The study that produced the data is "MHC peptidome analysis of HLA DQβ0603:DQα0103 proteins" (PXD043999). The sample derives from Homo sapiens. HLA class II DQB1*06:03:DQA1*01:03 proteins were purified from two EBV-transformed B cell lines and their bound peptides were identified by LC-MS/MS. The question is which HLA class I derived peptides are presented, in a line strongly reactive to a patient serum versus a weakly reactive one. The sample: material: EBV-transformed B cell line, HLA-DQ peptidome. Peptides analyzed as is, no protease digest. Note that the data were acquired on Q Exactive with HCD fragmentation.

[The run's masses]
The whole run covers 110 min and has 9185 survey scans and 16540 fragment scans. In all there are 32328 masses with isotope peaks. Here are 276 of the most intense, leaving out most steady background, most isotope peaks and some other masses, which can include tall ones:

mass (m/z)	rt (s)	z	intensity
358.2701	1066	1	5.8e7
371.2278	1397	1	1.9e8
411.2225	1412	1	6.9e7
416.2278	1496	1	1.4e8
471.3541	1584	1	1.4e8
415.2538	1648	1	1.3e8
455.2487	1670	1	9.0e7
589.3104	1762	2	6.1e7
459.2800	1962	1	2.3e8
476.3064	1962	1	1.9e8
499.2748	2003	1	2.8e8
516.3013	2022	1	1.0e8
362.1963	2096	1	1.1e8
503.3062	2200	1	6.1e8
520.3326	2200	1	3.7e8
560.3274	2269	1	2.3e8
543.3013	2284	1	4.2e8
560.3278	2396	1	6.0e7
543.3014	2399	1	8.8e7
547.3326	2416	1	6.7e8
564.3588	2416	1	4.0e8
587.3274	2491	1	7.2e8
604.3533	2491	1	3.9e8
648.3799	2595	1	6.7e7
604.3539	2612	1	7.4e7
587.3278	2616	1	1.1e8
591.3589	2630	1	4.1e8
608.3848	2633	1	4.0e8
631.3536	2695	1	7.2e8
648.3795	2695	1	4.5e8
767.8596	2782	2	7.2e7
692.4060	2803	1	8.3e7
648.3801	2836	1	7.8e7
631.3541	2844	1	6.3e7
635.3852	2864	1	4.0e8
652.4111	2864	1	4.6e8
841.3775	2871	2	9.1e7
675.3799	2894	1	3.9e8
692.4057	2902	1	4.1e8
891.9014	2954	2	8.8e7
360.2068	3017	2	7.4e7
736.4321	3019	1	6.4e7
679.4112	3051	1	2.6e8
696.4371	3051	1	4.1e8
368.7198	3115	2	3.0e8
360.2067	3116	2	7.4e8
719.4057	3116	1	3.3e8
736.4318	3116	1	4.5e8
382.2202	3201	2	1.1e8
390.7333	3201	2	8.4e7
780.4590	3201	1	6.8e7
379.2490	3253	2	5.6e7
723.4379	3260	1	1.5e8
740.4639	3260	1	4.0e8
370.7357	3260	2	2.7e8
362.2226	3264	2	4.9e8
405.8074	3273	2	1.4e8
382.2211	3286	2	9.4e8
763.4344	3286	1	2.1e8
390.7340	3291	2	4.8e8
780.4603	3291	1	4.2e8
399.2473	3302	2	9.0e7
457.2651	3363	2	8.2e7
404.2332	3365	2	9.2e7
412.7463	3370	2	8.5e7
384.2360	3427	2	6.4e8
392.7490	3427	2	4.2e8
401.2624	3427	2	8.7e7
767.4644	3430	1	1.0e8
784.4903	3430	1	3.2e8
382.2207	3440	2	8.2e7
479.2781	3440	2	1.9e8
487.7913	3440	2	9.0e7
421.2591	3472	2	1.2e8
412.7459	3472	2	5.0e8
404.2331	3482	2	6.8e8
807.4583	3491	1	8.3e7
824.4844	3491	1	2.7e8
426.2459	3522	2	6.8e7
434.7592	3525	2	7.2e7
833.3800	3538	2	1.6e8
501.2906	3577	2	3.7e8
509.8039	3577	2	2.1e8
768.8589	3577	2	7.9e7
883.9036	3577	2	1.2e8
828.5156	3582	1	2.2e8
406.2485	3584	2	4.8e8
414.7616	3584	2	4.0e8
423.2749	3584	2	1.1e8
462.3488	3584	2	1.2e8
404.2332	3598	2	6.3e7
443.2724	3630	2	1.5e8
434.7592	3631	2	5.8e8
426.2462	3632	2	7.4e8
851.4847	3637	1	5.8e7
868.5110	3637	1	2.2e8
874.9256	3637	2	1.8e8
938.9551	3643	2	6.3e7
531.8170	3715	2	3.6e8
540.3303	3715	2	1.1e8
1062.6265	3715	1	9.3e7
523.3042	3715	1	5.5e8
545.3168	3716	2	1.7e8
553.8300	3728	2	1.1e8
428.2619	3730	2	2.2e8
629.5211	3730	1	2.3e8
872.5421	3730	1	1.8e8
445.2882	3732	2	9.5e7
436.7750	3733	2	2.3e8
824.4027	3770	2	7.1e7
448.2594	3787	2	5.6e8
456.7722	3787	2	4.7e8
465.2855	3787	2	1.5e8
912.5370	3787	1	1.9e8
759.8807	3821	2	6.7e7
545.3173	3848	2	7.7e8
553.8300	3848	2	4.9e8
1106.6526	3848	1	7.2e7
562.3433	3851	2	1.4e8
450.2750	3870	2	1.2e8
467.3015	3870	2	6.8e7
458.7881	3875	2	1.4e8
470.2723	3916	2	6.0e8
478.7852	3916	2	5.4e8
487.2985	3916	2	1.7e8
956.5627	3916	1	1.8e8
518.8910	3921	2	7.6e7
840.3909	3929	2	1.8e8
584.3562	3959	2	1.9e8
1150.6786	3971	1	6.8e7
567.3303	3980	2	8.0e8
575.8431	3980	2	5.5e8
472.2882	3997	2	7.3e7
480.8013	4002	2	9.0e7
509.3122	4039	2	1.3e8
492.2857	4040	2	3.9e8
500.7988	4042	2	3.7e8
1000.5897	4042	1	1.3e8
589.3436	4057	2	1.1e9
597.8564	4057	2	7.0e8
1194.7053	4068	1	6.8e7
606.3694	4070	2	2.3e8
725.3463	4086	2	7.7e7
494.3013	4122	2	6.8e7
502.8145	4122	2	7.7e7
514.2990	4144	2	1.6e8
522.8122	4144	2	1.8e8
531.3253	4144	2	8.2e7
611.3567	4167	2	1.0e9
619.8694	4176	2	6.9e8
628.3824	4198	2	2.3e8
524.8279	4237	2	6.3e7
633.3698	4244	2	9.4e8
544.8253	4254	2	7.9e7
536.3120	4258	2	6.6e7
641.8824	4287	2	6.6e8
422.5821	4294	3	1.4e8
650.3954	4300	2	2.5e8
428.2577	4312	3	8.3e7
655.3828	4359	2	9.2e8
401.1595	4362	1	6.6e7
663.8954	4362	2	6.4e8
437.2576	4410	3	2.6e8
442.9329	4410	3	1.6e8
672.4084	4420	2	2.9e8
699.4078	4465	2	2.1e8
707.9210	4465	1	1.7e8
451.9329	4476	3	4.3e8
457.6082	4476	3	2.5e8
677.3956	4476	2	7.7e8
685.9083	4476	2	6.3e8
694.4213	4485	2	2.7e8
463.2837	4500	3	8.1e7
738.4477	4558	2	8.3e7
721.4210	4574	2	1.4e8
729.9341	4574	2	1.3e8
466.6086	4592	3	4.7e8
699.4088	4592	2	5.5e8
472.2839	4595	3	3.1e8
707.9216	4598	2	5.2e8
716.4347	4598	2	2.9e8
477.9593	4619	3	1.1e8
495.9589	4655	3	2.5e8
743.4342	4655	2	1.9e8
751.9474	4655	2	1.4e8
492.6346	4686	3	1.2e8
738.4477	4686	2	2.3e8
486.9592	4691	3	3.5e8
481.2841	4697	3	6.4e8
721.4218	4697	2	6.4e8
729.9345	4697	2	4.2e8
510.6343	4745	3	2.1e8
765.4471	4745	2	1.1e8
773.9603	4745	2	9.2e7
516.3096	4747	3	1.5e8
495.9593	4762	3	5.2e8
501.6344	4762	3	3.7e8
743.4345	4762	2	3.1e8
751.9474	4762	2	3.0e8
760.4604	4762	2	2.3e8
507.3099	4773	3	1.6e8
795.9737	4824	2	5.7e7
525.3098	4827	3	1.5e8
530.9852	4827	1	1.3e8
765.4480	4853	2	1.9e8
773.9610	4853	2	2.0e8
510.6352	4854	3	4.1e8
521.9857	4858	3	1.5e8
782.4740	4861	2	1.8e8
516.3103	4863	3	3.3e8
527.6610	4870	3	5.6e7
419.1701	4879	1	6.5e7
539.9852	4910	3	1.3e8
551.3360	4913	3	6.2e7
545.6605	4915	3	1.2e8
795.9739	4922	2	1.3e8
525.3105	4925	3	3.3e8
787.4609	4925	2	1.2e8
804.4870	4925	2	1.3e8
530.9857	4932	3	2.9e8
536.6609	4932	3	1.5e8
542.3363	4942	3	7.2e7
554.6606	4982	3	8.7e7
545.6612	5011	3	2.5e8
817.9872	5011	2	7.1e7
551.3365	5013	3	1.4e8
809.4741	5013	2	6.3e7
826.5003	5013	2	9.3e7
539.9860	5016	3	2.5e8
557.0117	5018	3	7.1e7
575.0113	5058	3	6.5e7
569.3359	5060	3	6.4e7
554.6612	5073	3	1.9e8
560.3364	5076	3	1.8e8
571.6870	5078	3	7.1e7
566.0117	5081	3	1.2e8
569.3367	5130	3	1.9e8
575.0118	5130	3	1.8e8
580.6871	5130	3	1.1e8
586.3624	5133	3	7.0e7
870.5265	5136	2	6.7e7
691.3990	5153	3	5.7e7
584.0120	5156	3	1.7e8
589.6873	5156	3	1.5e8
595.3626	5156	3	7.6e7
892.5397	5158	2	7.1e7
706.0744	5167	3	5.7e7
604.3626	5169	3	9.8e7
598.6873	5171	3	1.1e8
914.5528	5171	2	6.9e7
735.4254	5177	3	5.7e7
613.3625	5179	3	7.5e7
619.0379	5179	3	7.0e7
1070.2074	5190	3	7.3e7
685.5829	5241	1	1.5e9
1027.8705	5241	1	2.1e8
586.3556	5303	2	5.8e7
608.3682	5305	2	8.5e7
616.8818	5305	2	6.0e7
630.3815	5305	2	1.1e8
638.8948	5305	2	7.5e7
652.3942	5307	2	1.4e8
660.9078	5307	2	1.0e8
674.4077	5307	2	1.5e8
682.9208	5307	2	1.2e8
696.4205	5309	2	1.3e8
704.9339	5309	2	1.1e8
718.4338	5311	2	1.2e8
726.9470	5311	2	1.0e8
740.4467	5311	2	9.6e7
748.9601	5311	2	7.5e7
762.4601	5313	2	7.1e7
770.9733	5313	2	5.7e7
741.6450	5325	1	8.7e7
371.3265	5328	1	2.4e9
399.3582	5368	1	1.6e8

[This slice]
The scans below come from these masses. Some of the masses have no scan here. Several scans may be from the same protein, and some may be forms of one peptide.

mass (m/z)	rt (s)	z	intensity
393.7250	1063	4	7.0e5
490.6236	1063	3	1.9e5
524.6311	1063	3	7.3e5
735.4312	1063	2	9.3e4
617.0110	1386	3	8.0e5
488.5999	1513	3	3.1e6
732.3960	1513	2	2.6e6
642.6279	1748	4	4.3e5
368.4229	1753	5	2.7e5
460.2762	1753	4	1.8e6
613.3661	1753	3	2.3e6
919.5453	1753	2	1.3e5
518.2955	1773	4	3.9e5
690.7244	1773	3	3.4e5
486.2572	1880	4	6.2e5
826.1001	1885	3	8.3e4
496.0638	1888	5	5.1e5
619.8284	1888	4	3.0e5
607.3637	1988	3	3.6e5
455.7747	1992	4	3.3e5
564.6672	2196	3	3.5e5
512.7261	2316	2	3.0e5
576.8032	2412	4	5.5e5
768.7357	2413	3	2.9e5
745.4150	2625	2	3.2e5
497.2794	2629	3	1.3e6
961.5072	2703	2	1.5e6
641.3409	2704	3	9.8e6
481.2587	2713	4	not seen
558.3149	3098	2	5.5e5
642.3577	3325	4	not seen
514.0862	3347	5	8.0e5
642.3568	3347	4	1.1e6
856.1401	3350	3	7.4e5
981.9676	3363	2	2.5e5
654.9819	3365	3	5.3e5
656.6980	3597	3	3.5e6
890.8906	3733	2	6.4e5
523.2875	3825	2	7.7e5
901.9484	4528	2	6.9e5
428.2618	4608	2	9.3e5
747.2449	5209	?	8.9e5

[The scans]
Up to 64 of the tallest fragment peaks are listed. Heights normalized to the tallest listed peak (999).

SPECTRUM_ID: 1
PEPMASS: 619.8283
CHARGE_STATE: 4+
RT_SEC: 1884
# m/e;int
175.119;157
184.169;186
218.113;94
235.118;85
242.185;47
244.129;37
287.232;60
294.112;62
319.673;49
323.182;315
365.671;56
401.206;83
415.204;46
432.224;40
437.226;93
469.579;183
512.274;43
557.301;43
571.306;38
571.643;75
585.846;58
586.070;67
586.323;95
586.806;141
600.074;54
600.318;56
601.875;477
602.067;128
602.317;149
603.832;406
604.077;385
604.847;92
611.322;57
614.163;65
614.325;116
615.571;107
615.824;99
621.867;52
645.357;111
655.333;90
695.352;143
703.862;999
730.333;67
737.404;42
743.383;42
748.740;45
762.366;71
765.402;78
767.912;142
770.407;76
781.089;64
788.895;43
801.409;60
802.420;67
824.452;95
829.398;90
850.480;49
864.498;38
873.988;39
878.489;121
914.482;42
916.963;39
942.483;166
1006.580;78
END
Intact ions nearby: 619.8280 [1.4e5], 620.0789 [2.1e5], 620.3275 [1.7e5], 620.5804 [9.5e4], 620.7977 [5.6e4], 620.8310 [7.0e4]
Sequences that fit:
1. APSRNGM[Oxidation]VLKPHFHKDWQRR - 0.90
From: Large ribosomal subunit protein eL13 (RPL13, P26373)
Ions assigned: 703.862 y10²⁺, 603.832 precursor-CH4SO⁴⁺, 604.077 precursor-CH4SO⁴⁺+i, 323.182 y4²⁺, 469.579 y10³⁺, 942.483 b9, 175.119 y1, 602.317 y19⁴⁺+i, 695.352 y10-NH3²⁺, 767.912 y11²⁺, 586.806 y8²⁺, 602.067 y19⁴⁺, 878.489 b9-CH4SO, 645.357 y4, 615.571 precursor-NH3⁴⁺, 615.824 precursor-NH3⁴⁺+i, 824.452 y12²⁺, 437.226 y9³⁺, 829.398 b8, 655.333 y9²⁺, 235.118 int(PH), 765.402 b8-CH4SO, 1006.580 b10-CH4SO, 762.366 int(PHFHKD), 802.420 y19³⁺, 730.333 b7, 611.322 b16³⁺, 365.671 b7²⁺, 242.185 int(LK), 415.204 b8²⁺, 512.274 y11³⁺, 914.482 a9, 873.988 y13²⁺, 244.129 int(KD)

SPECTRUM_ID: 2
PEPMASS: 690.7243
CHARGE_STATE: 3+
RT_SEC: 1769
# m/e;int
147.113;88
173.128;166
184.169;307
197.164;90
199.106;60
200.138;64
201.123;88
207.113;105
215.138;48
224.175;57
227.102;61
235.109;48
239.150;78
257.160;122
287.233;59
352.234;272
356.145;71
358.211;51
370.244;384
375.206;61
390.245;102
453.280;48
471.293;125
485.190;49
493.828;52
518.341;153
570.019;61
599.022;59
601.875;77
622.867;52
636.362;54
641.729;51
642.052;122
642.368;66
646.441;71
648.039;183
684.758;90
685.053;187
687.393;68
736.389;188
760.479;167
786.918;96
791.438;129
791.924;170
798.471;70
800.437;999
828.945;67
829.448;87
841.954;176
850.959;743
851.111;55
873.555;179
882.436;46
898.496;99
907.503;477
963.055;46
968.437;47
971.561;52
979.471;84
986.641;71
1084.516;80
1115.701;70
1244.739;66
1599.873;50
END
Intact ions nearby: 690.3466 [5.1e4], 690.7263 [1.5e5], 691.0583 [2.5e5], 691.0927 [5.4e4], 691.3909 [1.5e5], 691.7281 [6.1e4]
Sequences that fit:
1. GAKLTPEEEEILNKKRSK - 0.99
From: Small ribosomal subunit protein eS8 (RPS8, P62241)
Ions assigned: 800.437 y13²⁺, 850.959 y14²⁺, 907.503 y15²⁺, 370.244 b4, 352.234 b4-H2O, 685.053 precursor-NH3³⁺, 648.039 y16³⁺, 873.555 y7, 841.954 y14-H2O²⁺, 791.924 y13-NH3²⁺, 760.479 y6, 518.341 y4, 791.438 y13-H2O²⁺, 471.293 b5, 257.160 b3, 390.245 y3, 898.496 y15-H2O²⁺, 147.113 y1, 1084.516 b10, 239.150 b3-H2O, 356.145 int(PEE), 646.441 y5, 986.641 y8, 1115.701 y9, 687.393 y11²⁺, 1244.739 y10, 200.138 int(AK), 227.102 int(PE), 199.106 int(TP), 622.867 y10²⁺, 493.828 y8²⁺, 971.561 y16²⁺, 1599.873 y13, 485.190 int(PEEE), 215.138 int(LT), 453.280 b5-H2O, 963.055 y16-NH3²⁺

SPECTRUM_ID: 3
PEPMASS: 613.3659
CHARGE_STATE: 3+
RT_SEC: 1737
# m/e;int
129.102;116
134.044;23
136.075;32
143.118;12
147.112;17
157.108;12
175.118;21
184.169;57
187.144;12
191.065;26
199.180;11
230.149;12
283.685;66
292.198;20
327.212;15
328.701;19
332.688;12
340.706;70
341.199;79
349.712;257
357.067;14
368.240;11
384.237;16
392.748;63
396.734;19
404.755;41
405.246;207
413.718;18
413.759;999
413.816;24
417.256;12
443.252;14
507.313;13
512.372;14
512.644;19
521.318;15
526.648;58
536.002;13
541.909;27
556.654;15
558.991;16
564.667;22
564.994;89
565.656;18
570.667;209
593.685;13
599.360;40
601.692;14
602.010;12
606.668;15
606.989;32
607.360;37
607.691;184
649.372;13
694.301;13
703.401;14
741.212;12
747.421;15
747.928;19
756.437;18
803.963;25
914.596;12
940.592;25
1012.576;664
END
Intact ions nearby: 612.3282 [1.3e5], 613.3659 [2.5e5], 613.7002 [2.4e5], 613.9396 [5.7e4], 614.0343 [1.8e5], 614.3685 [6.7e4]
Sequences that fit:
1. VARTIGISVDPRRRNK - 0.90
From: Large ribosomal subunit protein eL13 (RPL13, P26373)
Ions assigned: 413.759 y6²⁺, 1012.576 b10, 405.246 y6-NH3²⁺, 607.691 precursor-NH3³⁺, 129.102 y1-H2O, 607.360 precursor-H2O³⁺, 747.928 y13-NH3²⁺, 756.437 y13²⁺, 147.112 y1, 327.212 b3, 649.372 y11²⁺, 417.256 y3, 143.118 a2

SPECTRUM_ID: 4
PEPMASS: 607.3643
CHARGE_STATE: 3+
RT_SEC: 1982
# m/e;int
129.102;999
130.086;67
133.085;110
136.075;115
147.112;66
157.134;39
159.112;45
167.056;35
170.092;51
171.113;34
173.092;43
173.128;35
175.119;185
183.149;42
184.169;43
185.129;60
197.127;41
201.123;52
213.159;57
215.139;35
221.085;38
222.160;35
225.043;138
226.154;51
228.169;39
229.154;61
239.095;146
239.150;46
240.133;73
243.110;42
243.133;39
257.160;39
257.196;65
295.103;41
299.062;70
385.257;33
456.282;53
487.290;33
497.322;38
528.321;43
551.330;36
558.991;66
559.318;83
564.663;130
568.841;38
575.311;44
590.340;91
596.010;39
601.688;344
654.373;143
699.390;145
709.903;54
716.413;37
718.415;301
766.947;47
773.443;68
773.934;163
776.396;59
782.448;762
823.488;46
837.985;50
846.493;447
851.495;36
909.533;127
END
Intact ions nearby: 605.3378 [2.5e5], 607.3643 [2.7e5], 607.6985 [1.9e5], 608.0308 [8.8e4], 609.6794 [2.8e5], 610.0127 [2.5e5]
Sequences that fit:
1. KKQKQNRPIPQWIR - 0.99
From: Large ribosomal subunit protein eL39 (RPL39, P62891) (or a close relative)
Ions assigned: 129.102 b2²⁺, 782.448 y12²⁺, 846.493 y13²⁺, 601.688 precursor-NH3³⁺, 718.415 y11²⁺, 175.119 y1, 773.934 y12-NH3²⁺, 699.390 y5, 654.373 y10²⁺, 564.663 y13³⁺, 909.533 y7, 590.340 y9²⁺, 257.196 b2, 709.903 y11-NH3²⁺, 456.282 b7²⁺, 837.985 y13-NH3²⁺, 766.947 b12²⁺, 823.488 b13²⁺, 243.110 int(QN), 257.160 int(KQ), 385.257 b3

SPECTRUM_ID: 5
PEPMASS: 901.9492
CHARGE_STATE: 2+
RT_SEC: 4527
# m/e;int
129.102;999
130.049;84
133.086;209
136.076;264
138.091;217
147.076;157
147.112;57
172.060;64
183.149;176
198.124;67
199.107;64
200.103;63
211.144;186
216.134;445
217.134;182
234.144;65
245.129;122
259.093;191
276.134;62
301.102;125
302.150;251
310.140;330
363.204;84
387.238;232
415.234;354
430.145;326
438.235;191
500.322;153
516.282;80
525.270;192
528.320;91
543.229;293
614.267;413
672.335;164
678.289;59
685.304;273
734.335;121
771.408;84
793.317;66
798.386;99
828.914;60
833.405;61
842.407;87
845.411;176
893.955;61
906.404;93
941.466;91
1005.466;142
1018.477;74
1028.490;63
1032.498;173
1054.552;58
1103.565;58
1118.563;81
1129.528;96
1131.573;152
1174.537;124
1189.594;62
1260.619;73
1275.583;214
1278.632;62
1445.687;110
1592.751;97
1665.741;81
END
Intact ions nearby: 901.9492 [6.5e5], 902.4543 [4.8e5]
Sequences that fit:
1. IPFGITSNSDVFSKYQ - 0.99
From: Protein disulfide-isomerase (P4HB, P07237)
Ions assigned: 415.234 b4, 310.140 y2, 136.076 Y immonium, 302.150 int(PFG), 387.238 a4, 1275.583 y11, 525.270 y4, 438.235 y3, 211.144 b2, 845.411 y15²⁺, 183.149 a2, 1032.498 b10, 672.335 y5, 147.076 y1, 500.322 a5, 1131.573 b11, 1174.537 y10, 1445.687 y13, 1592.751 y14, 528.320 b5, 130.049 y1-NH3, 363.204 int(FSK), 771.408 y6, 516.282 int(PFGIT), 1260.619 b12-H2O, 1278.632 b12, 828.914 b15²⁺

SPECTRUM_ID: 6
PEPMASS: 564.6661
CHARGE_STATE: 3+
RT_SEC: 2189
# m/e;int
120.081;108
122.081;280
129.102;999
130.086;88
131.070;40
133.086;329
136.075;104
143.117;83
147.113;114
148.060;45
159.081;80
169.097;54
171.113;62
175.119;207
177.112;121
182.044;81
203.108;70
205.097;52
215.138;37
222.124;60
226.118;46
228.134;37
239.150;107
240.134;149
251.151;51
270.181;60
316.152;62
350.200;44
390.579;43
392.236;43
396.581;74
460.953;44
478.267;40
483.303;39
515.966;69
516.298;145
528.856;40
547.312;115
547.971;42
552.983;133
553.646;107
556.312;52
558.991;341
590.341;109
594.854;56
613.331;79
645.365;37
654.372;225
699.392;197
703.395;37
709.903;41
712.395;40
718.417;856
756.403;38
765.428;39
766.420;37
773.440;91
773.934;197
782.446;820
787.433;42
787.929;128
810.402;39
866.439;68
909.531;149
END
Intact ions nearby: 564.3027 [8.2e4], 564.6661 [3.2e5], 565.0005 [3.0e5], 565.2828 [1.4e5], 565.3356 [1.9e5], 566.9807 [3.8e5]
Compared with scan 4, the neutral mass is about 128.09 Da lighter. Recurring here: that scan's y1, y5, y7, y9²⁺, y10²⁺, y11²⁺ and y12²⁺. Shifted by that mass, divided by the ion's charge: that scan's b7²⁺ to 392.236 (b6²⁺ here).
Sequences that fit:
1. KQKQNRPIPQWIR - 0.99
From: Large ribosomal subunit protein eL39 (RPL39, P62891) (or a close relative)
Ions assigned: 718.417 y11²⁺, 782.446 y12²⁺, 558.991 precursor-NH3³⁺, 654.372 y10²⁺, 175.119 y1, 699.392 y5, 773.934 y12-NH3²⁺, 909.531 y7, 240.134 b2-NH3, 590.341 y9²⁺, 120.081 b2-H2O²⁺, 239.150 b2-H2O, 226.118 int(PQ), 350.200 y5²⁺, 392.236 b6²⁺, 709.903 y11-NH3²⁺

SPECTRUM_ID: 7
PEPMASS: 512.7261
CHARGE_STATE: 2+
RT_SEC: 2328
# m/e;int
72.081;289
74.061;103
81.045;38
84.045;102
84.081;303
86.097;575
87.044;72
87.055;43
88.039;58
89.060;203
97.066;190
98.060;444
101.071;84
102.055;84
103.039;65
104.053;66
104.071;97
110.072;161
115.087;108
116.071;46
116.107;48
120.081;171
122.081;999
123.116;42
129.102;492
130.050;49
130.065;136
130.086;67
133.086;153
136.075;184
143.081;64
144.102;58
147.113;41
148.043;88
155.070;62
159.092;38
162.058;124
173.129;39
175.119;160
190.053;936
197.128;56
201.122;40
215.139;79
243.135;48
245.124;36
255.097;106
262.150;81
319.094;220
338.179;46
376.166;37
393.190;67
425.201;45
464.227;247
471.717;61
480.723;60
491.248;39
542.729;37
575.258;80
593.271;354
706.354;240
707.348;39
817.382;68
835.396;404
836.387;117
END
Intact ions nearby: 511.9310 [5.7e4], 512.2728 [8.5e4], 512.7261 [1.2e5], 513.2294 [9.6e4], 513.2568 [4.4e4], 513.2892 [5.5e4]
Sequences that fit:
1. [Acetyl]-M[Oxidation]ELEAMSR - 0.99
From: Dolichyl-diphosphooligosaccharide--protein glycosyltransferase subunit TMEM258 (TMEM258, P61165)
Ions assigned: 190.053 b1, 86.097 L/I immonium, 835.396 y7, 593.271 y5, 464.227 y4, 706.354 y6, 319.094 b2, 175.119 y1, 162.058 a1, 255.097 b2-CH4SO, 84.045 E-H2O immonium, 102.055 E immonium, 262.150 y2, 575.258 y5-H2O, 817.382 y7-H2O, 393.190 y3, 104.053 M immonium, 480.723 precursor-CH4SO²⁺, 376.166 y3-NH3, 245.124 y2-NH3

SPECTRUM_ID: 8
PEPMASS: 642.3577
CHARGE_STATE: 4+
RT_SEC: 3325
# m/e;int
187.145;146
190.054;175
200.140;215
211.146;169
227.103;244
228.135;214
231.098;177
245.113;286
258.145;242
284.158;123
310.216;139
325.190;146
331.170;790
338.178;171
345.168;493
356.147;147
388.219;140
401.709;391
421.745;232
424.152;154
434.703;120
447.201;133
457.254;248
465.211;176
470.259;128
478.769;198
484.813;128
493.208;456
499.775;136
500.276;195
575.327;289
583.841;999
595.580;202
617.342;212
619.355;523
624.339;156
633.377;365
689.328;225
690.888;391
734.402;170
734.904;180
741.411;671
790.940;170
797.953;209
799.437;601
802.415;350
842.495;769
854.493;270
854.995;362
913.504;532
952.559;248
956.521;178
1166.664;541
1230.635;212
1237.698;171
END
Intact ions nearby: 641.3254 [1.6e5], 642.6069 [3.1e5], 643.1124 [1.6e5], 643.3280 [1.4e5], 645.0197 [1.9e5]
Sequences that fit:
1. VAPEEHPILLTEAPLNPKANREK - 0.90
From: POTE ankyrin domain family member E (POTEE, Q6S8J3) (or a close relative)
Ions assigned: 583.841 y10²⁺, 842.495 y7, 799.437 y21³⁺, 1166.664 y10, 619.355 y11²⁺, 493.208 int(PEEH), 575.327 y10-NH3²⁺, 952.559 y17²⁺, 258.145 y2-H2O, 421.745 y7²⁺, 617.342 y5, 478.769 y8²⁺, 734.904 y13²⁺+i, 956.521 y8, 1237.698 y11, 790.940 y14²⁺, 734.402 y13²⁺, 356.147 int(PEE), 325.190 int(PLN), 470.259 y8-NH3²⁺

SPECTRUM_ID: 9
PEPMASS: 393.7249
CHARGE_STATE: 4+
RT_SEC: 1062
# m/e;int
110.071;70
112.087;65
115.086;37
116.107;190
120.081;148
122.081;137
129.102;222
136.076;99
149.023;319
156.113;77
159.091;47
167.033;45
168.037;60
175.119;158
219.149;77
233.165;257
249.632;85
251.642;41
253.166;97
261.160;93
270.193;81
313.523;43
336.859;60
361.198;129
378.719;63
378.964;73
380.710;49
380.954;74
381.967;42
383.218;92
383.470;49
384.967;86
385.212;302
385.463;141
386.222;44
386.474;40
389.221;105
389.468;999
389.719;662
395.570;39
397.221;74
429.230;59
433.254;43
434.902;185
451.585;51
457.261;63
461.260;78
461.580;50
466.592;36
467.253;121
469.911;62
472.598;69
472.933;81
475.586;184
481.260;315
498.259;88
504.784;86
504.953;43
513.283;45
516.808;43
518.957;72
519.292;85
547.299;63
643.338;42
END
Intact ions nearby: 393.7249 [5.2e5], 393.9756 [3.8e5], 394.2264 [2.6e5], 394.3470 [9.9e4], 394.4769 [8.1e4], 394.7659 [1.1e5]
Sequences that fit:
1. IRYNSKRRHWR - 0.85
From: Large ribosomal subunit protein eL39 (RPL39, P62891) (or a close relative)
Ions assigned: 389.468 precursor-NH3⁴⁺, 389.719 precursor-NH3⁴⁺+i, 434.902 y9³⁺, 175.119 y1, 361.198 y2, 389.221 precursor-H2O⁴⁺, 136.076 Y immonium, 253.166 b2-NH3, 498.259 y3, 504.784 y7-NH3²⁺, 249.632 y3²⁺, 270.193 b2, 397.221 y5-NH3²⁺, 110.071 H immonium, 112.087 R-NH3 immonium, 547.299 b4, 159.091 W immonium, 313.523 y6³⁺, 433.254 b3, 643.338 y9-NH3²⁺, 466.592 b10³⁺

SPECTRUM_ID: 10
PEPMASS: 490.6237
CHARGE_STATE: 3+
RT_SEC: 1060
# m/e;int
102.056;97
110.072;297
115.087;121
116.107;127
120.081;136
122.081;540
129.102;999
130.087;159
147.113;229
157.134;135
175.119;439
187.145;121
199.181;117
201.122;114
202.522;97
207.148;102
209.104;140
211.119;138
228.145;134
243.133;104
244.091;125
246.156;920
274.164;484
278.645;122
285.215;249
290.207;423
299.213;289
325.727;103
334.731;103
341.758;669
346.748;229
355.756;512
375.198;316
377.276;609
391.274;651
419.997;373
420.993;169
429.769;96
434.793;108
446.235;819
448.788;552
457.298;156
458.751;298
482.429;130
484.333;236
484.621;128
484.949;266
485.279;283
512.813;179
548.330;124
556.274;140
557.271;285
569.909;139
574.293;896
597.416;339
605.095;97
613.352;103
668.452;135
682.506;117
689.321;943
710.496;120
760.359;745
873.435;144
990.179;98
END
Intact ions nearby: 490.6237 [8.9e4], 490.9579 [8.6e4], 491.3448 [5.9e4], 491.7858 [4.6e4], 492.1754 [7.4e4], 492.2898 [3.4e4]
Sequences that fit:
1. ARKKLLADQAEAR - 0.99
From: Large ribosomal subunit protein eL19 (RPL19, P84098)
Ions assigned: 689.321 y6, 246.156 y2, 574.293 y5, 446.235 y4, 760.359 y7, 391.274 b7²⁺, 448.788 b8²⁺, 355.756 b6²⁺, 175.119 y1, 290.207 b5-H2O²⁺, 597.416 b5, 375.198 y3, 299.213 b5²⁺, 557.271 y5-NH3, 485.279 precursor-NH3³⁺+i, 484.949 precursor-NH3³⁺, 484.333 b4, 346.748 b6-H2O²⁺, 512.813 b9²⁺, 873.435 y8, 211.119 b2-NH3, 228.145 b2, 484.621 precursor-H2O³⁺, 244.091 int(DQ), 548.330 b10²⁺, 278.645 y5-H2O²⁺, 710.496 b6, 682.506 a6, 613.352 y11-NH3²⁺, 102.056 E immonium

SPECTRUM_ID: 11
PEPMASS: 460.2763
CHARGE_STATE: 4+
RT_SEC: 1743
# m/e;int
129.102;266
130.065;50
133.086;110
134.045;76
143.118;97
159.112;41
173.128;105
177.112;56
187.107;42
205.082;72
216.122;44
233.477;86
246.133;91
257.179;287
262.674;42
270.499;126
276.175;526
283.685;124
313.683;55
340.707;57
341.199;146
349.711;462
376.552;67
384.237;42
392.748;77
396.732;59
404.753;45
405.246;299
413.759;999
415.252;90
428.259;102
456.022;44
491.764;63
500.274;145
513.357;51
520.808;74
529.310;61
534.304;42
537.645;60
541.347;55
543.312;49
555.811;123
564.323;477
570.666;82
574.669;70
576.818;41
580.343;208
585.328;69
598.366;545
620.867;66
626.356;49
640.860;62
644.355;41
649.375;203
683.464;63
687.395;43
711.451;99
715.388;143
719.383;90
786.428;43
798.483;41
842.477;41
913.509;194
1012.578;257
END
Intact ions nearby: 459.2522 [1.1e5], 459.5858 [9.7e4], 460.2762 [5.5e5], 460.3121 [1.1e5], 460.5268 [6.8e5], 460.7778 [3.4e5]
Same neutral mass as scan 3, in a different charge state and at about the same time. Shared peaks include that scan's b10, y6²⁺ and y11²⁺.
Sequences that fit:
1. VARTIGISVDPRRRNK - 0.90
From: Large ribosomal subunit protein eL13 (RPL13, P26373)
Ions assigned: 413.759 y6²⁺, 598.366 b6, 276.175 y6³⁺, 564.323 y9²⁺, 405.246 y6-NH3²⁺, 129.102 y1-H2O, 1012.578 b10, 580.343 y15³⁺, 649.375 y11²⁺, 555.811 y9-NH3²⁺, 428.259 b4, 711.451 b7, 143.118 a2, 520.808 y8²⁺, 376.552 y9³⁺, 620.867 y10²⁺, 640.860 y11-NH3²⁺, 541.347 b5, 456.022 precursor-NH3⁴⁺, 187.107 int(SV), 159.112 int(SV-CO), 798.483 b8

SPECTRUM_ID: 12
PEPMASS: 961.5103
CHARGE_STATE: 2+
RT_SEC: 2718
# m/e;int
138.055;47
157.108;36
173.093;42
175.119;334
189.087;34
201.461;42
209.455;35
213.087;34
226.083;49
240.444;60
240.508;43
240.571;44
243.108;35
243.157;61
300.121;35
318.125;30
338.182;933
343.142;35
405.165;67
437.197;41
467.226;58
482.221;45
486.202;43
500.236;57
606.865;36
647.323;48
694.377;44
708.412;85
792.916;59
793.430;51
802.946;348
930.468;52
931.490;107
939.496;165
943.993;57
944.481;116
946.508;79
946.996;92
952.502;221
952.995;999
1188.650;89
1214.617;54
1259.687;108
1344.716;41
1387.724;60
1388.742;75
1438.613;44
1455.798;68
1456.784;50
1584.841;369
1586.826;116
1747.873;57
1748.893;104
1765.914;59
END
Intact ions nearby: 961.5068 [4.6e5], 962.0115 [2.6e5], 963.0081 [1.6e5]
Sequences that fit:
1. STESLQANVQRLKEYR - 0.99
From: Large ribosomal subunit protein eL13 (RPL13, P26373)
Ions assigned: 952.995 precursor-NH3²⁺, 338.182 y2, 1584.841 b14, 802.946 y13²⁺, 175.119 y1, 952.502 precursor-H2O²⁺, 1259.687 y10-NH3, 1188.650 y9-NH3, 708.412 y5, 1455.798 b13, 405.165 b4, 1387.724 y11-NH3, 792.916 b14²⁺, 467.226 y3, 500.236 b5-H2O, 1747.873 b15, 1214.617 b11, 930.468 b9, 694.377 y11-NH3²⁺, 157.108 y1-H2O, 300.121 b3-H2O, 189.087 b2, 318.125 b3

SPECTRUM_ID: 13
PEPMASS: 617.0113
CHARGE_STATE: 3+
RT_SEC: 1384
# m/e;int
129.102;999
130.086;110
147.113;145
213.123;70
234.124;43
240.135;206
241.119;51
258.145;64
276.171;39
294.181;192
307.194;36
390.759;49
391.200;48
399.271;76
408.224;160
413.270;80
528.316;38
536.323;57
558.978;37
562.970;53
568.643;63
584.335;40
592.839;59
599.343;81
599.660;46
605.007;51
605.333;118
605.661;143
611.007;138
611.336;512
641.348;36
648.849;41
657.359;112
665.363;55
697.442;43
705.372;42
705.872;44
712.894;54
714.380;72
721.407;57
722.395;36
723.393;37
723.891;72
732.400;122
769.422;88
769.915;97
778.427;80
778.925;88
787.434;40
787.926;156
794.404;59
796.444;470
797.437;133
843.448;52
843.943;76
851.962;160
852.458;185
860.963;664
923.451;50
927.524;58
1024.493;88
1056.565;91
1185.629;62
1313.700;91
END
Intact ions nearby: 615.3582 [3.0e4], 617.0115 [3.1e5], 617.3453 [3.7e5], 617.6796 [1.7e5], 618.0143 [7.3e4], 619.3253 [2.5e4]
Sequences that fit:
1. KEKARVITEEEKNFK - 0.99
From: Large ribosomal subunit protein eL13 (RPL13, P26373)
Ions assigned: 129.102 y1-H2O, 860.963 y14²⁺, 611.336 precursor-NH3³⁺, 796.444 y13²⁺, 240.135 b2-H2O, 294.181 y2, 852.458 y14-NH3²⁺, 851.962 b14²⁺, 408.224 y3, 787.926 y13-NH3²⁺, 147.113 y1, 611.007 precursor-H2O³⁺, 732.400 y12²⁺, 657.359 b11²⁺, 130.086 y1-NH3, 769.915 b13-NH3²⁺, 1313.700 b11, 778.925 b13²⁺+i, 769.422 b13-H2O²⁺, 1024.493 y8, 413.270 b7²⁺, 778.427 b13²⁺, 843.943 b14-NH3²⁺+i, 723.891 y12-NH3²⁺, 258.145 b2, 592.839 b10²⁺, 794.404 y6, 536.323 y4, 721.407 b12²⁺, 665.363 y5, 712.894 b12-NH3²⁺, 843.448 b14-NH3²⁺, 241.119 b2-NH3, 923.451 y7, 391.200 y3-NH3, 648.849 b11-NH3²⁺, 787.434 y13-H2O²⁺, 276.171 y2-H2O, 528.316 b9²⁺, 723.393 y12-H2O²⁺, 307.194 b5²⁺

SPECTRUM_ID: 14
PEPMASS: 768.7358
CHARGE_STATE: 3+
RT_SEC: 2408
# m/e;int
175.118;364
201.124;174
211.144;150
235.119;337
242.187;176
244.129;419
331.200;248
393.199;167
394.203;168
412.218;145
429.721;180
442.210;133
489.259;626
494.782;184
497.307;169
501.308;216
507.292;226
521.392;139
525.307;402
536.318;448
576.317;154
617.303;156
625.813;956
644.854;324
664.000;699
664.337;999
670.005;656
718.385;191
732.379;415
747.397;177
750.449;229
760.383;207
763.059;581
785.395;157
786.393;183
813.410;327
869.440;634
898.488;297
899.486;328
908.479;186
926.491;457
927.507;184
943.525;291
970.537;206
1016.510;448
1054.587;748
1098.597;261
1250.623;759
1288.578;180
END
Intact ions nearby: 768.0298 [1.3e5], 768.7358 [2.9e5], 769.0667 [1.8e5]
Sequences that fit:
1. APSRNGMVLKPHFHKDWQR - 0.99
From: Large ribosomal subunit protein eL13 (RPL13, P26373)
Ions assigned: 625.813 y9²⁺, 1250.623 y9, 1054.587 b10, 869.440 y6, 489.259 y3, 763.059 precursor-NH3³⁺, 926.491 b9, 1016.510 y7, 244.129 int(KD), 732.379 y5, 175.118 y1, 235.119 int(PH), 813.410 b8, 644.854 b12²⁺, 718.385 b13²⁺, 908.479 b16²⁺, 242.187 int(LK), 617.303 y9-NH3²⁺

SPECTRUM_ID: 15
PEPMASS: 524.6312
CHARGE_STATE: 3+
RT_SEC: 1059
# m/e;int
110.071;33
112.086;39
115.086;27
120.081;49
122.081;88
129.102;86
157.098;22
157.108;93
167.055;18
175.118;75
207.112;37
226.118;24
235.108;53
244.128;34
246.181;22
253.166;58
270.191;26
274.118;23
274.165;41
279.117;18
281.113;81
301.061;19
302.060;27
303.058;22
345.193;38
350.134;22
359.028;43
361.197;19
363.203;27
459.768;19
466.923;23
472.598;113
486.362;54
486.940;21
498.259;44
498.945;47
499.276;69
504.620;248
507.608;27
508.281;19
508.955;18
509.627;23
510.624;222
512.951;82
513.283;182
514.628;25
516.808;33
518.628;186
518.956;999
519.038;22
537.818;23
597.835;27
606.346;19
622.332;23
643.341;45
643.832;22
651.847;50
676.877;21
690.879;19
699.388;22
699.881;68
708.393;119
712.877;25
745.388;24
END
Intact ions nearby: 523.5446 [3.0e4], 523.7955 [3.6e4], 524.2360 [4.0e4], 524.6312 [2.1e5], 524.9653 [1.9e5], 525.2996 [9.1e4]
The same neutral mass as scan 9, in a different charge state and at about the same time. The peaks in common include scan 9's b2, y1, y2 and y3.
Sequences that fit:
1. IRYNSKRRHWR - 0.55
From: Large ribosomal subunit protein eL39 (RPL39, P62891) (or a close relative), if the peptide is right
Ions assigned: 518.956 precursor-NH3³⁺, 518.628 precursor-H2O³⁺, 157.108 y1-H2O, 175.118 y1, 253.166 b2-NH3, 651.847 y9²⁺, 643.341 y9-NH3²⁺, 498.259 y3, 112.086 R-NH3 immonium, 110.071 H immonium, 597.835 b9-NH3²⁺, 270.191 b2, 745.388 b6-NH3, 537.818 b8²⁺, 699.388 b10²⁺, 361.197 y2, 459.768 b7²⁺, 690.879 b10-NH3²⁺, 606.346 b9²⁺

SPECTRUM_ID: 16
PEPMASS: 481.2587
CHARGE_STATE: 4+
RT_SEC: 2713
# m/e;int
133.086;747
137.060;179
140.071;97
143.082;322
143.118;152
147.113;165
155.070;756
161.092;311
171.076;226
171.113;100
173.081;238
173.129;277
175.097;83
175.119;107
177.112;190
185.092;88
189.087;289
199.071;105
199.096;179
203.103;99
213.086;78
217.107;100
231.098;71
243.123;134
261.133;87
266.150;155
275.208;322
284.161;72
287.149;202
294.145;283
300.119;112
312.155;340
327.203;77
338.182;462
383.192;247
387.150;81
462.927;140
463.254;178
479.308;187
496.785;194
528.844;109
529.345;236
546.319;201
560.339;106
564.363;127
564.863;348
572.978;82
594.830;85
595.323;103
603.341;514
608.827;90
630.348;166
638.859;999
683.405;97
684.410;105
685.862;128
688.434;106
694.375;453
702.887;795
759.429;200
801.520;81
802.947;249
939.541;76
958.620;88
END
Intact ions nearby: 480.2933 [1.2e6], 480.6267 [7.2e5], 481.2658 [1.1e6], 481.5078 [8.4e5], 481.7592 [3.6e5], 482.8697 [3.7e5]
Same neutral mass as scan 12, at another charge and at about the same time. Recurring here: that scan's b2, y1, y2 and y13²⁺.
Sequences that fit:
1. STESLQANVQRLKEYR - 0.99
From: Large ribosomal subunit protein eL13 (RPL13, P26373)
Ions assigned: 638.859 y10²⁺, 702.887 y11²⁺, 603.341 y9²⁺, 338.182 y2, 694.375 y11-NH3²⁺, 161.092 a2, 189.087 b2, 802.947 y13²⁺, 171.076 b2-H2O, 546.319 y8²⁺, 759.429 y12²⁺, 496.785 y7²⁺, 630.348 y10-NH3²⁺, 300.119 b3-H2O, 175.119 y1, 595.323 y4, 203.103 int(TE-CO), 594.830 y9-NH3²⁺, 387.150 b4-H2O, 213.086 int(TE-H2O), 231.098 int(TE)

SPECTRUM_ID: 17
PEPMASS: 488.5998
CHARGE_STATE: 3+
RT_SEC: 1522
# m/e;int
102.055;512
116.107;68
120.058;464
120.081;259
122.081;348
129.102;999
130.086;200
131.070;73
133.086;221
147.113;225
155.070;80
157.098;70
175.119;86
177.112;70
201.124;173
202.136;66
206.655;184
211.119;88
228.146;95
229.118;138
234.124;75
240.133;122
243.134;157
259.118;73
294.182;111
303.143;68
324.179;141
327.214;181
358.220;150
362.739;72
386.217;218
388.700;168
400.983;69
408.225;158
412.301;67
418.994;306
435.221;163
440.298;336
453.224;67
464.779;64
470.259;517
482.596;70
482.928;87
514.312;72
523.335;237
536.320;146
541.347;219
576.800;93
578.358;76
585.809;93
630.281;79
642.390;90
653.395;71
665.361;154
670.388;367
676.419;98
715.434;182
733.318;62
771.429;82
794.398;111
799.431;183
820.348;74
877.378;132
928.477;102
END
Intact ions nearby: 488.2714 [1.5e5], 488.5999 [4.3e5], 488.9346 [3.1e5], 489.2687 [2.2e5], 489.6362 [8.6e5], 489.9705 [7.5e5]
Against scan 13, the neutral mass is about 385.23 Da lighter. Recurring here: that scan's y1, y2, y3, y4, y5 and y6. Shifted by that mass, divided by the ion's charge: that scan's b11 to 928.477 (b8 here), b13²⁺ to 585.809 (b10²⁺ here).
Sequences that fit:
1. ARVITEEEKNFK - 0.99
From: Large ribosomal subunit protein eL13 (RPL13, P26373)
Ions assigned: 129.102 y1-H2O, 102.055 E immonium, 670.388 b6, 440.298 b4, 120.081 F immonium, 523.335 b5-H2O, 147.113 y1, 541.347 b5, 130.086 y1-NH3, 799.431 b7, 327.214 b3, 388.700 y6-H2O²⁺, 408.225 y3, 665.361 y5, 536.320 y4, 324.179 y5-H2O²⁺, 294.182 y2, 794.398 y6, 928.477 b8, 228.146 b2, 585.809 b10²⁺, 576.800 b10-H2O²⁺, 642.390 a6, 211.119 b2-NH3, 482.928 precursor-NH3³⁺, 482.596 precursor-H2O³⁺, 412.301 a4, 453.224 y7-H2O²⁺

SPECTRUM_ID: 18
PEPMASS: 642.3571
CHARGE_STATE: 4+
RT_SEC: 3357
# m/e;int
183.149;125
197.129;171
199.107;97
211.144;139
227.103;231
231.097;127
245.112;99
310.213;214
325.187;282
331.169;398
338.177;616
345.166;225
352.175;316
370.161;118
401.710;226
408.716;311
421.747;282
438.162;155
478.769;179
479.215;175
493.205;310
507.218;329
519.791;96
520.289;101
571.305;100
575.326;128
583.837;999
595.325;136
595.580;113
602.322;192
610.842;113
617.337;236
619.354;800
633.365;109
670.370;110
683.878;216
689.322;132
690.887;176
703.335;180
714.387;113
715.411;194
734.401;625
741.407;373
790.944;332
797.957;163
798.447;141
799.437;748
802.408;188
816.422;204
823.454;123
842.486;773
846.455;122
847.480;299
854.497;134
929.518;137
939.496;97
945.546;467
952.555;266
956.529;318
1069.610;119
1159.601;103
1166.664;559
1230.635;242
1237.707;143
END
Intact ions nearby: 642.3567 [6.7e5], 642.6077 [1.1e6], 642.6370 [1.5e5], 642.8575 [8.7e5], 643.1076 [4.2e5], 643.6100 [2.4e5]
The same precursor as scan 8. Shared peaks include scan 8's y10, y10²⁺, y11, y11²⁺, y13²⁺, y14²⁺, y17²⁺ and y21³⁺.
Sequences that fit:
1. VAPEEHPILLTEAPLNPKANREK - 0.99
From: POTE ankyrin domain family member E (POTEE, Q6S8J3) (or a close relative)
Ions assigned: 583.837 y10²⁺, 619.354 y11²⁺, 842.486 y7, 799.437 y21³⁺, 734.401 y13²⁺, 1166.664 y10, 790.944 y14²⁺, 956.529 y8, 493.205 int(PEEH), 847.480 y15²⁺, 325.187 int(PLN), 421.747 y7²⁺, 952.555 y17²⁺, 617.337 y5, 227.103 int(PE), 683.878 y12²⁺, 478.769 y8²⁺, 1237.707 y11, 211.144 int(PI), 575.326 y10-NH3²⁺, 231.097 int(TE), 183.149 int(PI-CO), 1069.610 y9, 610.842 y11-NH3²⁺, 199.107 int(PE-CO), 939.496 y8-NH3

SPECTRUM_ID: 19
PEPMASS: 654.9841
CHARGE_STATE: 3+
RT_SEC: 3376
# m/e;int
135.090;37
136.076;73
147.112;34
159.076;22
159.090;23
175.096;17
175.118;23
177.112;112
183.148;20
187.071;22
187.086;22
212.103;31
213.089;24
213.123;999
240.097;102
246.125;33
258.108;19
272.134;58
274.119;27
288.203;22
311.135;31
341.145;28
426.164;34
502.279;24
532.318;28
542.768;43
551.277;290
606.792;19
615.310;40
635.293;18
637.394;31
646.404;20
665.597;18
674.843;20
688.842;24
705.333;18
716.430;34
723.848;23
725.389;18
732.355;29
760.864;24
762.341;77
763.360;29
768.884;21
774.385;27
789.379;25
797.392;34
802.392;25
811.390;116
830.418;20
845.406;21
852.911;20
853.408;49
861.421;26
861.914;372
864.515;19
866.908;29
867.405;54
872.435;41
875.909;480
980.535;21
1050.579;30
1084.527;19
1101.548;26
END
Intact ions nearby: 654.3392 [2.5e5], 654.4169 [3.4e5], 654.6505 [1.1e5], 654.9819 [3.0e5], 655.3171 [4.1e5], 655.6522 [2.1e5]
Sequences that fit:
1. RDLNRSFPDQFSTGEPP - 0.90
From: Carboxypeptidase D (CPD, O75976)
Ions assigned: 213.123 y2, 875.909 b15²⁺, 551.277 b9²⁺, 811.390 b14²⁺, 272.134 b2, 867.405 b15-NH3²⁺, 542.768 b9-NH3²⁺, 872.435 b7-NH3, 615.310 b10²⁺, 866.908 b15-H2O²⁺, 732.355 b12²⁺, 341.145 int(PDQ), 1101.548 b9, 802.392 b14-H2O²⁺, 688.842 b11²⁺, 213.089 int(PD), 723.848 b12-NH3²⁺, 187.071 int(GE), 159.076 int(TG), 1084.527 b9-NH3, 606.792 b10-NH3²⁺

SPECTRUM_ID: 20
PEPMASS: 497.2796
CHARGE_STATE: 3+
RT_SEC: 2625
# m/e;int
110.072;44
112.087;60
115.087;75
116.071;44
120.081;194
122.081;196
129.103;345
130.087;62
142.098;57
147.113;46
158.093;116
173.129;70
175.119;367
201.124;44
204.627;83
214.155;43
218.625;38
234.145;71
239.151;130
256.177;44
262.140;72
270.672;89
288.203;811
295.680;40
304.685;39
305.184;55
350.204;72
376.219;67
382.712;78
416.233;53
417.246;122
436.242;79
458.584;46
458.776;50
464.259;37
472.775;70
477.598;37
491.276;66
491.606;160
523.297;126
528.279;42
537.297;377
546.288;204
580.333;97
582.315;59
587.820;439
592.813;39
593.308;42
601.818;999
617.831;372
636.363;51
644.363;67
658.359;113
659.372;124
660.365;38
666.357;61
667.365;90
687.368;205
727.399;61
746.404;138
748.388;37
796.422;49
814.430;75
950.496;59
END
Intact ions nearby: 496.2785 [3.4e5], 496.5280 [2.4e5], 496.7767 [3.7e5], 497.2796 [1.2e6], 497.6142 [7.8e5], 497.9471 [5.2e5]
Sequences that fit:
1. VRAGRGFSLEELR - 0.99
From: Large ribosomal subunit protein eL13 (RPL13, P26373)
Ions assigned: 601.818 b11²⁺, 288.203 y2, 537.297 b10²⁺, 617.831 y11²⁺, 175.119 y1, 687.368 y12-NH3²⁺, 546.288 y4, 120.081 F immonium, 491.606 precursor-NH3³⁺, 746.404 y6, 239.151 b2-NH3, 659.372 y5, 417.246 y3, 158.093 y1-NH3, 658.359 b12²⁺, 580.333 b6-NH3, 270.672 b5²⁺, 814.430 b8-NH3, 173.129 int(SL-CO), 472.775 b9²⁺, 491.276 precursor-H2O³⁺, 727.399 b7-NH3, 112.087 R-NH3 immonium, 950.496 y8, 582.315 y10²⁺, 416.233 b8²⁺, 201.124 int(SL), 256.177 b2, 528.279 y4-H2O, 593.308 b11-NH3²⁺, 592.813 b11-H2O²⁺, 464.259 b9-NH3²⁺

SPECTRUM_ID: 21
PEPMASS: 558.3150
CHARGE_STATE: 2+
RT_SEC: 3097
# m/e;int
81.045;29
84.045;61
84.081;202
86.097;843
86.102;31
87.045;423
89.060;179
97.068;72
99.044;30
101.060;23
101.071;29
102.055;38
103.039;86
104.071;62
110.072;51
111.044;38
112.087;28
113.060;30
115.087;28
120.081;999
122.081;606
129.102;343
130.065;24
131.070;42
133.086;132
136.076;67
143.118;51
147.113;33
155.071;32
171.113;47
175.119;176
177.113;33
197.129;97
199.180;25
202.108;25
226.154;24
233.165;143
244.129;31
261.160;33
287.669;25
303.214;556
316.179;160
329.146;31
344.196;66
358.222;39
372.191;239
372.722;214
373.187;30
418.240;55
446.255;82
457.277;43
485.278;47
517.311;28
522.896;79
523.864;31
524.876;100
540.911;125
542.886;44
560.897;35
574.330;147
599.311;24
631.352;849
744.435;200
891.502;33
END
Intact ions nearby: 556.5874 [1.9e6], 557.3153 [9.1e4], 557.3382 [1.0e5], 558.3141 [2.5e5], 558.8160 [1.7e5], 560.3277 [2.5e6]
Sequences that fit:
1. [Gln->pyro-Glu]-QIFLGGVDKR - 0.98
From: ADP/ATP translocase 2 (SLC25A5, P05141)
Ions assigned: 120.081 F immonium, 631.352 y6, 86.097 L/I immonium, 303.214 y2, 372.191 b3, 372.722 y7²⁺, 84.081 K-NH3 immonium, 744.435 y7, 175.119 y1, 316.179 y6²⁺, 574.330 y5, 233.165 int(IF-CO), 197.129 a2, 446.255 y8²⁺, 344.196 a3, 84.045 a1, 418.240 y3, 143.118 int(LG-CO), 485.278 b4, 171.113 int(LG), 457.277 a4, 891.502 y8, 261.160 int(IF), 244.129 int(DK), 329.146 int(GGVD), 101.071 Q immonium, 112.087 R-NH3 immonium, 517.311 y4, 287.669 y5²⁺

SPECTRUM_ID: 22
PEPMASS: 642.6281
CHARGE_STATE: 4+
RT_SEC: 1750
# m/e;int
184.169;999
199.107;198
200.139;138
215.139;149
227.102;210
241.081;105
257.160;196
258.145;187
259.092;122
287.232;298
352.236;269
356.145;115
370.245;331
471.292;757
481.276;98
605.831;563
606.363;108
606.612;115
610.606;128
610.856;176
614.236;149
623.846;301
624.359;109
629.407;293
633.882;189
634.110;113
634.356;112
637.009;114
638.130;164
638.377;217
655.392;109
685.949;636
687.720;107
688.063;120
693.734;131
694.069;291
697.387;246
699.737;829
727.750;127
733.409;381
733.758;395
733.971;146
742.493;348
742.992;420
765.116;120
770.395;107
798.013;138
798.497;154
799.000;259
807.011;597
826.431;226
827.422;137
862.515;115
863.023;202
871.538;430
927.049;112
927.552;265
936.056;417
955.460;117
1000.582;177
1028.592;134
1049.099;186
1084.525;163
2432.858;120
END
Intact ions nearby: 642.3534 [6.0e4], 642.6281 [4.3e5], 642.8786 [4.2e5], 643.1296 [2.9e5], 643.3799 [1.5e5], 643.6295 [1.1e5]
Compared with scan 2, this peptide measures about 497.33 Da heavier. Shared peaks include scan 2's b3, b4, b5 and b10. Shifted by that mass, divided by the ion's charge: scan 2's y8²⁺ to 742.493 (y12²⁺ here), y10²⁺ to 871.538 (y14²⁺ here), y11²⁺ to 936.056 (y15²⁺ here), y13²⁺ to 1049.099 (y17²⁺ here).
Sequences that fit:
1. GAKLTPEEEEILNKKRSKKIQK - 0.99
From: Small ribosomal subunit protein eS8 (RPS8, P62241)
Ions assigned: 699.737 y17³⁺, 471.292 b5, 685.949 y11²⁺, 807.011 y13²⁺, 871.538 y14²⁺, 742.992 y12²⁺+i, 936.056 y15²⁺, 733.409 y18³⁺, 742.493 y12²⁺, 370.245 b4, 629.407 y10²⁺, 352.236 b4-H2O, 927.552 y15-NH3²⁺, 799.000 y13-NH3²⁺+i, 697.387 b7, 826.431 b8, 638.377 precursor-NH3⁴⁺, 227.102 int(PE), 863.023 y14-NH3²⁺, 199.107 int(TP), 257.160 b3, 258.145 y2-NH3, 1049.099 y17²⁺, 1000.582 y16²⁺, 638.130 precursor-H2O⁴⁺, 1084.525 b10, 798.497 y13-NH3²⁺, 215.139 int(LT), 733.971 y12-NH3²⁺, 798.013 y13-H2O²⁺, 200.139 int(AK), 259.092 int(EE), 765.116 b20³⁺, 955.460 b9, 356.145 int(PEE), 927.049 y15-H2O²⁺, 241.081 int(EE-H2O)

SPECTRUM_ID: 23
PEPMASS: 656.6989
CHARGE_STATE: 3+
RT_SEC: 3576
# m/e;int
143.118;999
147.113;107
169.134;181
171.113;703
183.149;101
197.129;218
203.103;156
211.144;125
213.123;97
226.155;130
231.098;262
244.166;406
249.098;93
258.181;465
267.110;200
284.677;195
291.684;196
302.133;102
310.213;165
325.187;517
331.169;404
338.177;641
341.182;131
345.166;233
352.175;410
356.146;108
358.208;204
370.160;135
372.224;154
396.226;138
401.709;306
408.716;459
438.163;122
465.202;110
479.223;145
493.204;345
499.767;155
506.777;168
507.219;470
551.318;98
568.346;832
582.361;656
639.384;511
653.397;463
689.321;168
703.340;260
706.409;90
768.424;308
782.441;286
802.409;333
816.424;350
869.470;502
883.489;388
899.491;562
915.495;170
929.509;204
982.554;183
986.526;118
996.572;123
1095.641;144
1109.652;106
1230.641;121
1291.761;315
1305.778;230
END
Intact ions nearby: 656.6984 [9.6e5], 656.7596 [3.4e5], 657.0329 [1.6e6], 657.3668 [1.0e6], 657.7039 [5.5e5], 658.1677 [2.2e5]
Relative to scan 18, the neutral mass is about 598.32 Da lighter. Moved by the same mass, divided by the ion's charge: scan 18's y7 to 244.166 (y2 here), y8 to 358.208 (y3 here), y10 to 568.346 (y5 here), y10²⁺ to 284.677 (y5²⁺ here), y11 to 639.384 (y6 here).
Sequences that fit:
1. VAPEEHPILLTEAPLNPK - 0.99
From: POTE ankyrin domain family member E (POTEE, Q6S8J3) (or a close relative)
Ions assigned: 143.118 a2, 568.346 y5, 171.113 b2, 899.491 y16²⁺, 325.187 int(PLN), 639.384 y6, 869.470 y8, 653.397 y12²⁺, 244.166 y2, 493.204 int(PEEH), 768.424 y7, 703.340 int(PEEHPI), 1305.778 y12, 358.208 y3, 284.677 y5²⁺, 982.554 y9, 1095.641 y10, 396.226 int(APLN), 341.182 y3-NH3, 226.155 y2-H2O, 986.526 b9, 356.146 int(PEE), 147.113 y1, 302.133 int(TEA), 551.318 y5-NH3

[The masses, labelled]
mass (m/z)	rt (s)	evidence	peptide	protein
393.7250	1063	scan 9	IRYNSKRRHWR	RPL39 (or a close relative)
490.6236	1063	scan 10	ARKKLLADQAEAR	RPL19
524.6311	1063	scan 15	IRYNSKRRHWR (uncertain)	RPL39 (or a close relative), if the peptide is right
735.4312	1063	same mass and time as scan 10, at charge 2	ARKKLLADQAEAR	RPL19
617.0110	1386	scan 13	KEKARVITEEEKNFK	RPL13
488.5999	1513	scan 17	ARVITEEEKNFK	RPL13
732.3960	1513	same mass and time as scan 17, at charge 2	ARVITEEEKNFK	RPL13
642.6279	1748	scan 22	GAKLTPEEEEILNKKRSKKIQK	RPS8
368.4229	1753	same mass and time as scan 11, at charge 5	VARTIGISVDPRRRNK	RPL13
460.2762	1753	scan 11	VARTIGISVDPRRRNK	RPL13
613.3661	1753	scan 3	VARTIGISVDPRRRNK	RPL13
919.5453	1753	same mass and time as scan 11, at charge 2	VARTIGISVDPRRRNK	RPL13
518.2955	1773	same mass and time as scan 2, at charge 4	GAKLTPEEEEILNKKRSK	RPS8
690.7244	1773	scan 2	GAKLTPEEEEILNKKRSK	RPS8
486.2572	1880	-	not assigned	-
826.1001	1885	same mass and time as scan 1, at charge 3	APSRNGM[Oxidation]VLKPHFHKDWQRR	RPL13
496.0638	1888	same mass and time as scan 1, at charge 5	APSRNGM[Oxidation]VLKPHFHKDWQRR	RPL13
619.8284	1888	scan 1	APSRNGM[Oxidation]VLKPHFHKDWQRR	RPL13
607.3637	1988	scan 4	KKQKQNRPIPQWIR	RPL39 (or a close relative)
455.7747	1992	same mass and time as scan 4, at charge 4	KKQKQNRPIPQWIR	RPL39 (or a close relative)
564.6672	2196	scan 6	KQKQNRPIPQWIR	RPL39 (or a close relative)
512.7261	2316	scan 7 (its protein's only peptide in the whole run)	[Acetyl]-M[Oxidation]ELEAMSR	TMEM258 (rests on one peptide)
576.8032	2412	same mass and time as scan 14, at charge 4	APSRNGMVLKPHFHKDWQR	RPL13
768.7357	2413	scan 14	APSRNGMVLKPHFHKDWQR	RPL13
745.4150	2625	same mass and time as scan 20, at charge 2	VRAGRGFSLEELR	RPL13
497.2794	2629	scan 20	VRAGRGFSLEELR	RPL13
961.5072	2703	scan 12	STESLQANVQRLKEYR	RPL13
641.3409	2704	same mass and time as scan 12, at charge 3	STESLQANVQRLKEYR	RPL13
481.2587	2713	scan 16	STESLQANVQRLKEYR	RPL13
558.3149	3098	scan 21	[Gln->pyro-Glu]-QIFLGGVDKR	SLC25A5
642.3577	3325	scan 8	VAPEEHPILLTEAPLNPKANREK	POTEE (or a close relative)
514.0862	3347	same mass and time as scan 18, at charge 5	VAPEEHPILLTEAPLNPKANREK	POTEE (or a close relative)
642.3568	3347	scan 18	VAPEEHPILLTEAPLNPKANREK	POTEE (or a close relative)
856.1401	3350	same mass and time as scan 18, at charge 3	VAPEEHPILLTEAPLNPKANREK	POTEE (or a close relative)
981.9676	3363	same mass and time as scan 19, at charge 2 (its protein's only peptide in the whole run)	RDLNRSFPDQFSTGEPP	CPD (rests on one peptide)
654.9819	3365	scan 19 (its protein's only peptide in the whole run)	RDLNRSFPDQFSTGEPP	CPD (rests on one peptide)
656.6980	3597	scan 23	VAPEEHPILLTEAPLNPK	POTEE (or a close relative)
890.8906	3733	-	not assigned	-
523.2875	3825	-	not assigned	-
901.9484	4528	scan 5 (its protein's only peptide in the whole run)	IPFGITSNSDVFSKYQ	P4HB (rests on one peptide)
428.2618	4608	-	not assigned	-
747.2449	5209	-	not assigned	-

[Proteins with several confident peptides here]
- Scans 1, 3, 11, 12, 13, 14, 16, 17 and 20: 7 peptides of Large ribosomal subunit protein eL13 (RPL13, P26373). These scans cover residues 2-21, 70-82, 90-121 and 163-177 of its 211 residues.
- Scans 2 and 22: 2 peptides of Small ribosomal subunit protein eS8 (RPS8, P62241). These scans cover residues 126-147 of its 208 residues.
- Scans 4, 6 and 9: 3 peptides of Large ribosomal subunit protein eL39 (RPL39, P62891). These scans cover residues 15-28 and 35-45 of its 51 residues. Each could also come from a close relative. Scan 15 may belong here too.
- Scans 8, 18 and 23: 2 peptides of POTE ankyrin domain family member E (POTEE, Q6S8J3). These scans cover residues 796-818 of its 1075 residues. Each could also come from a close relative.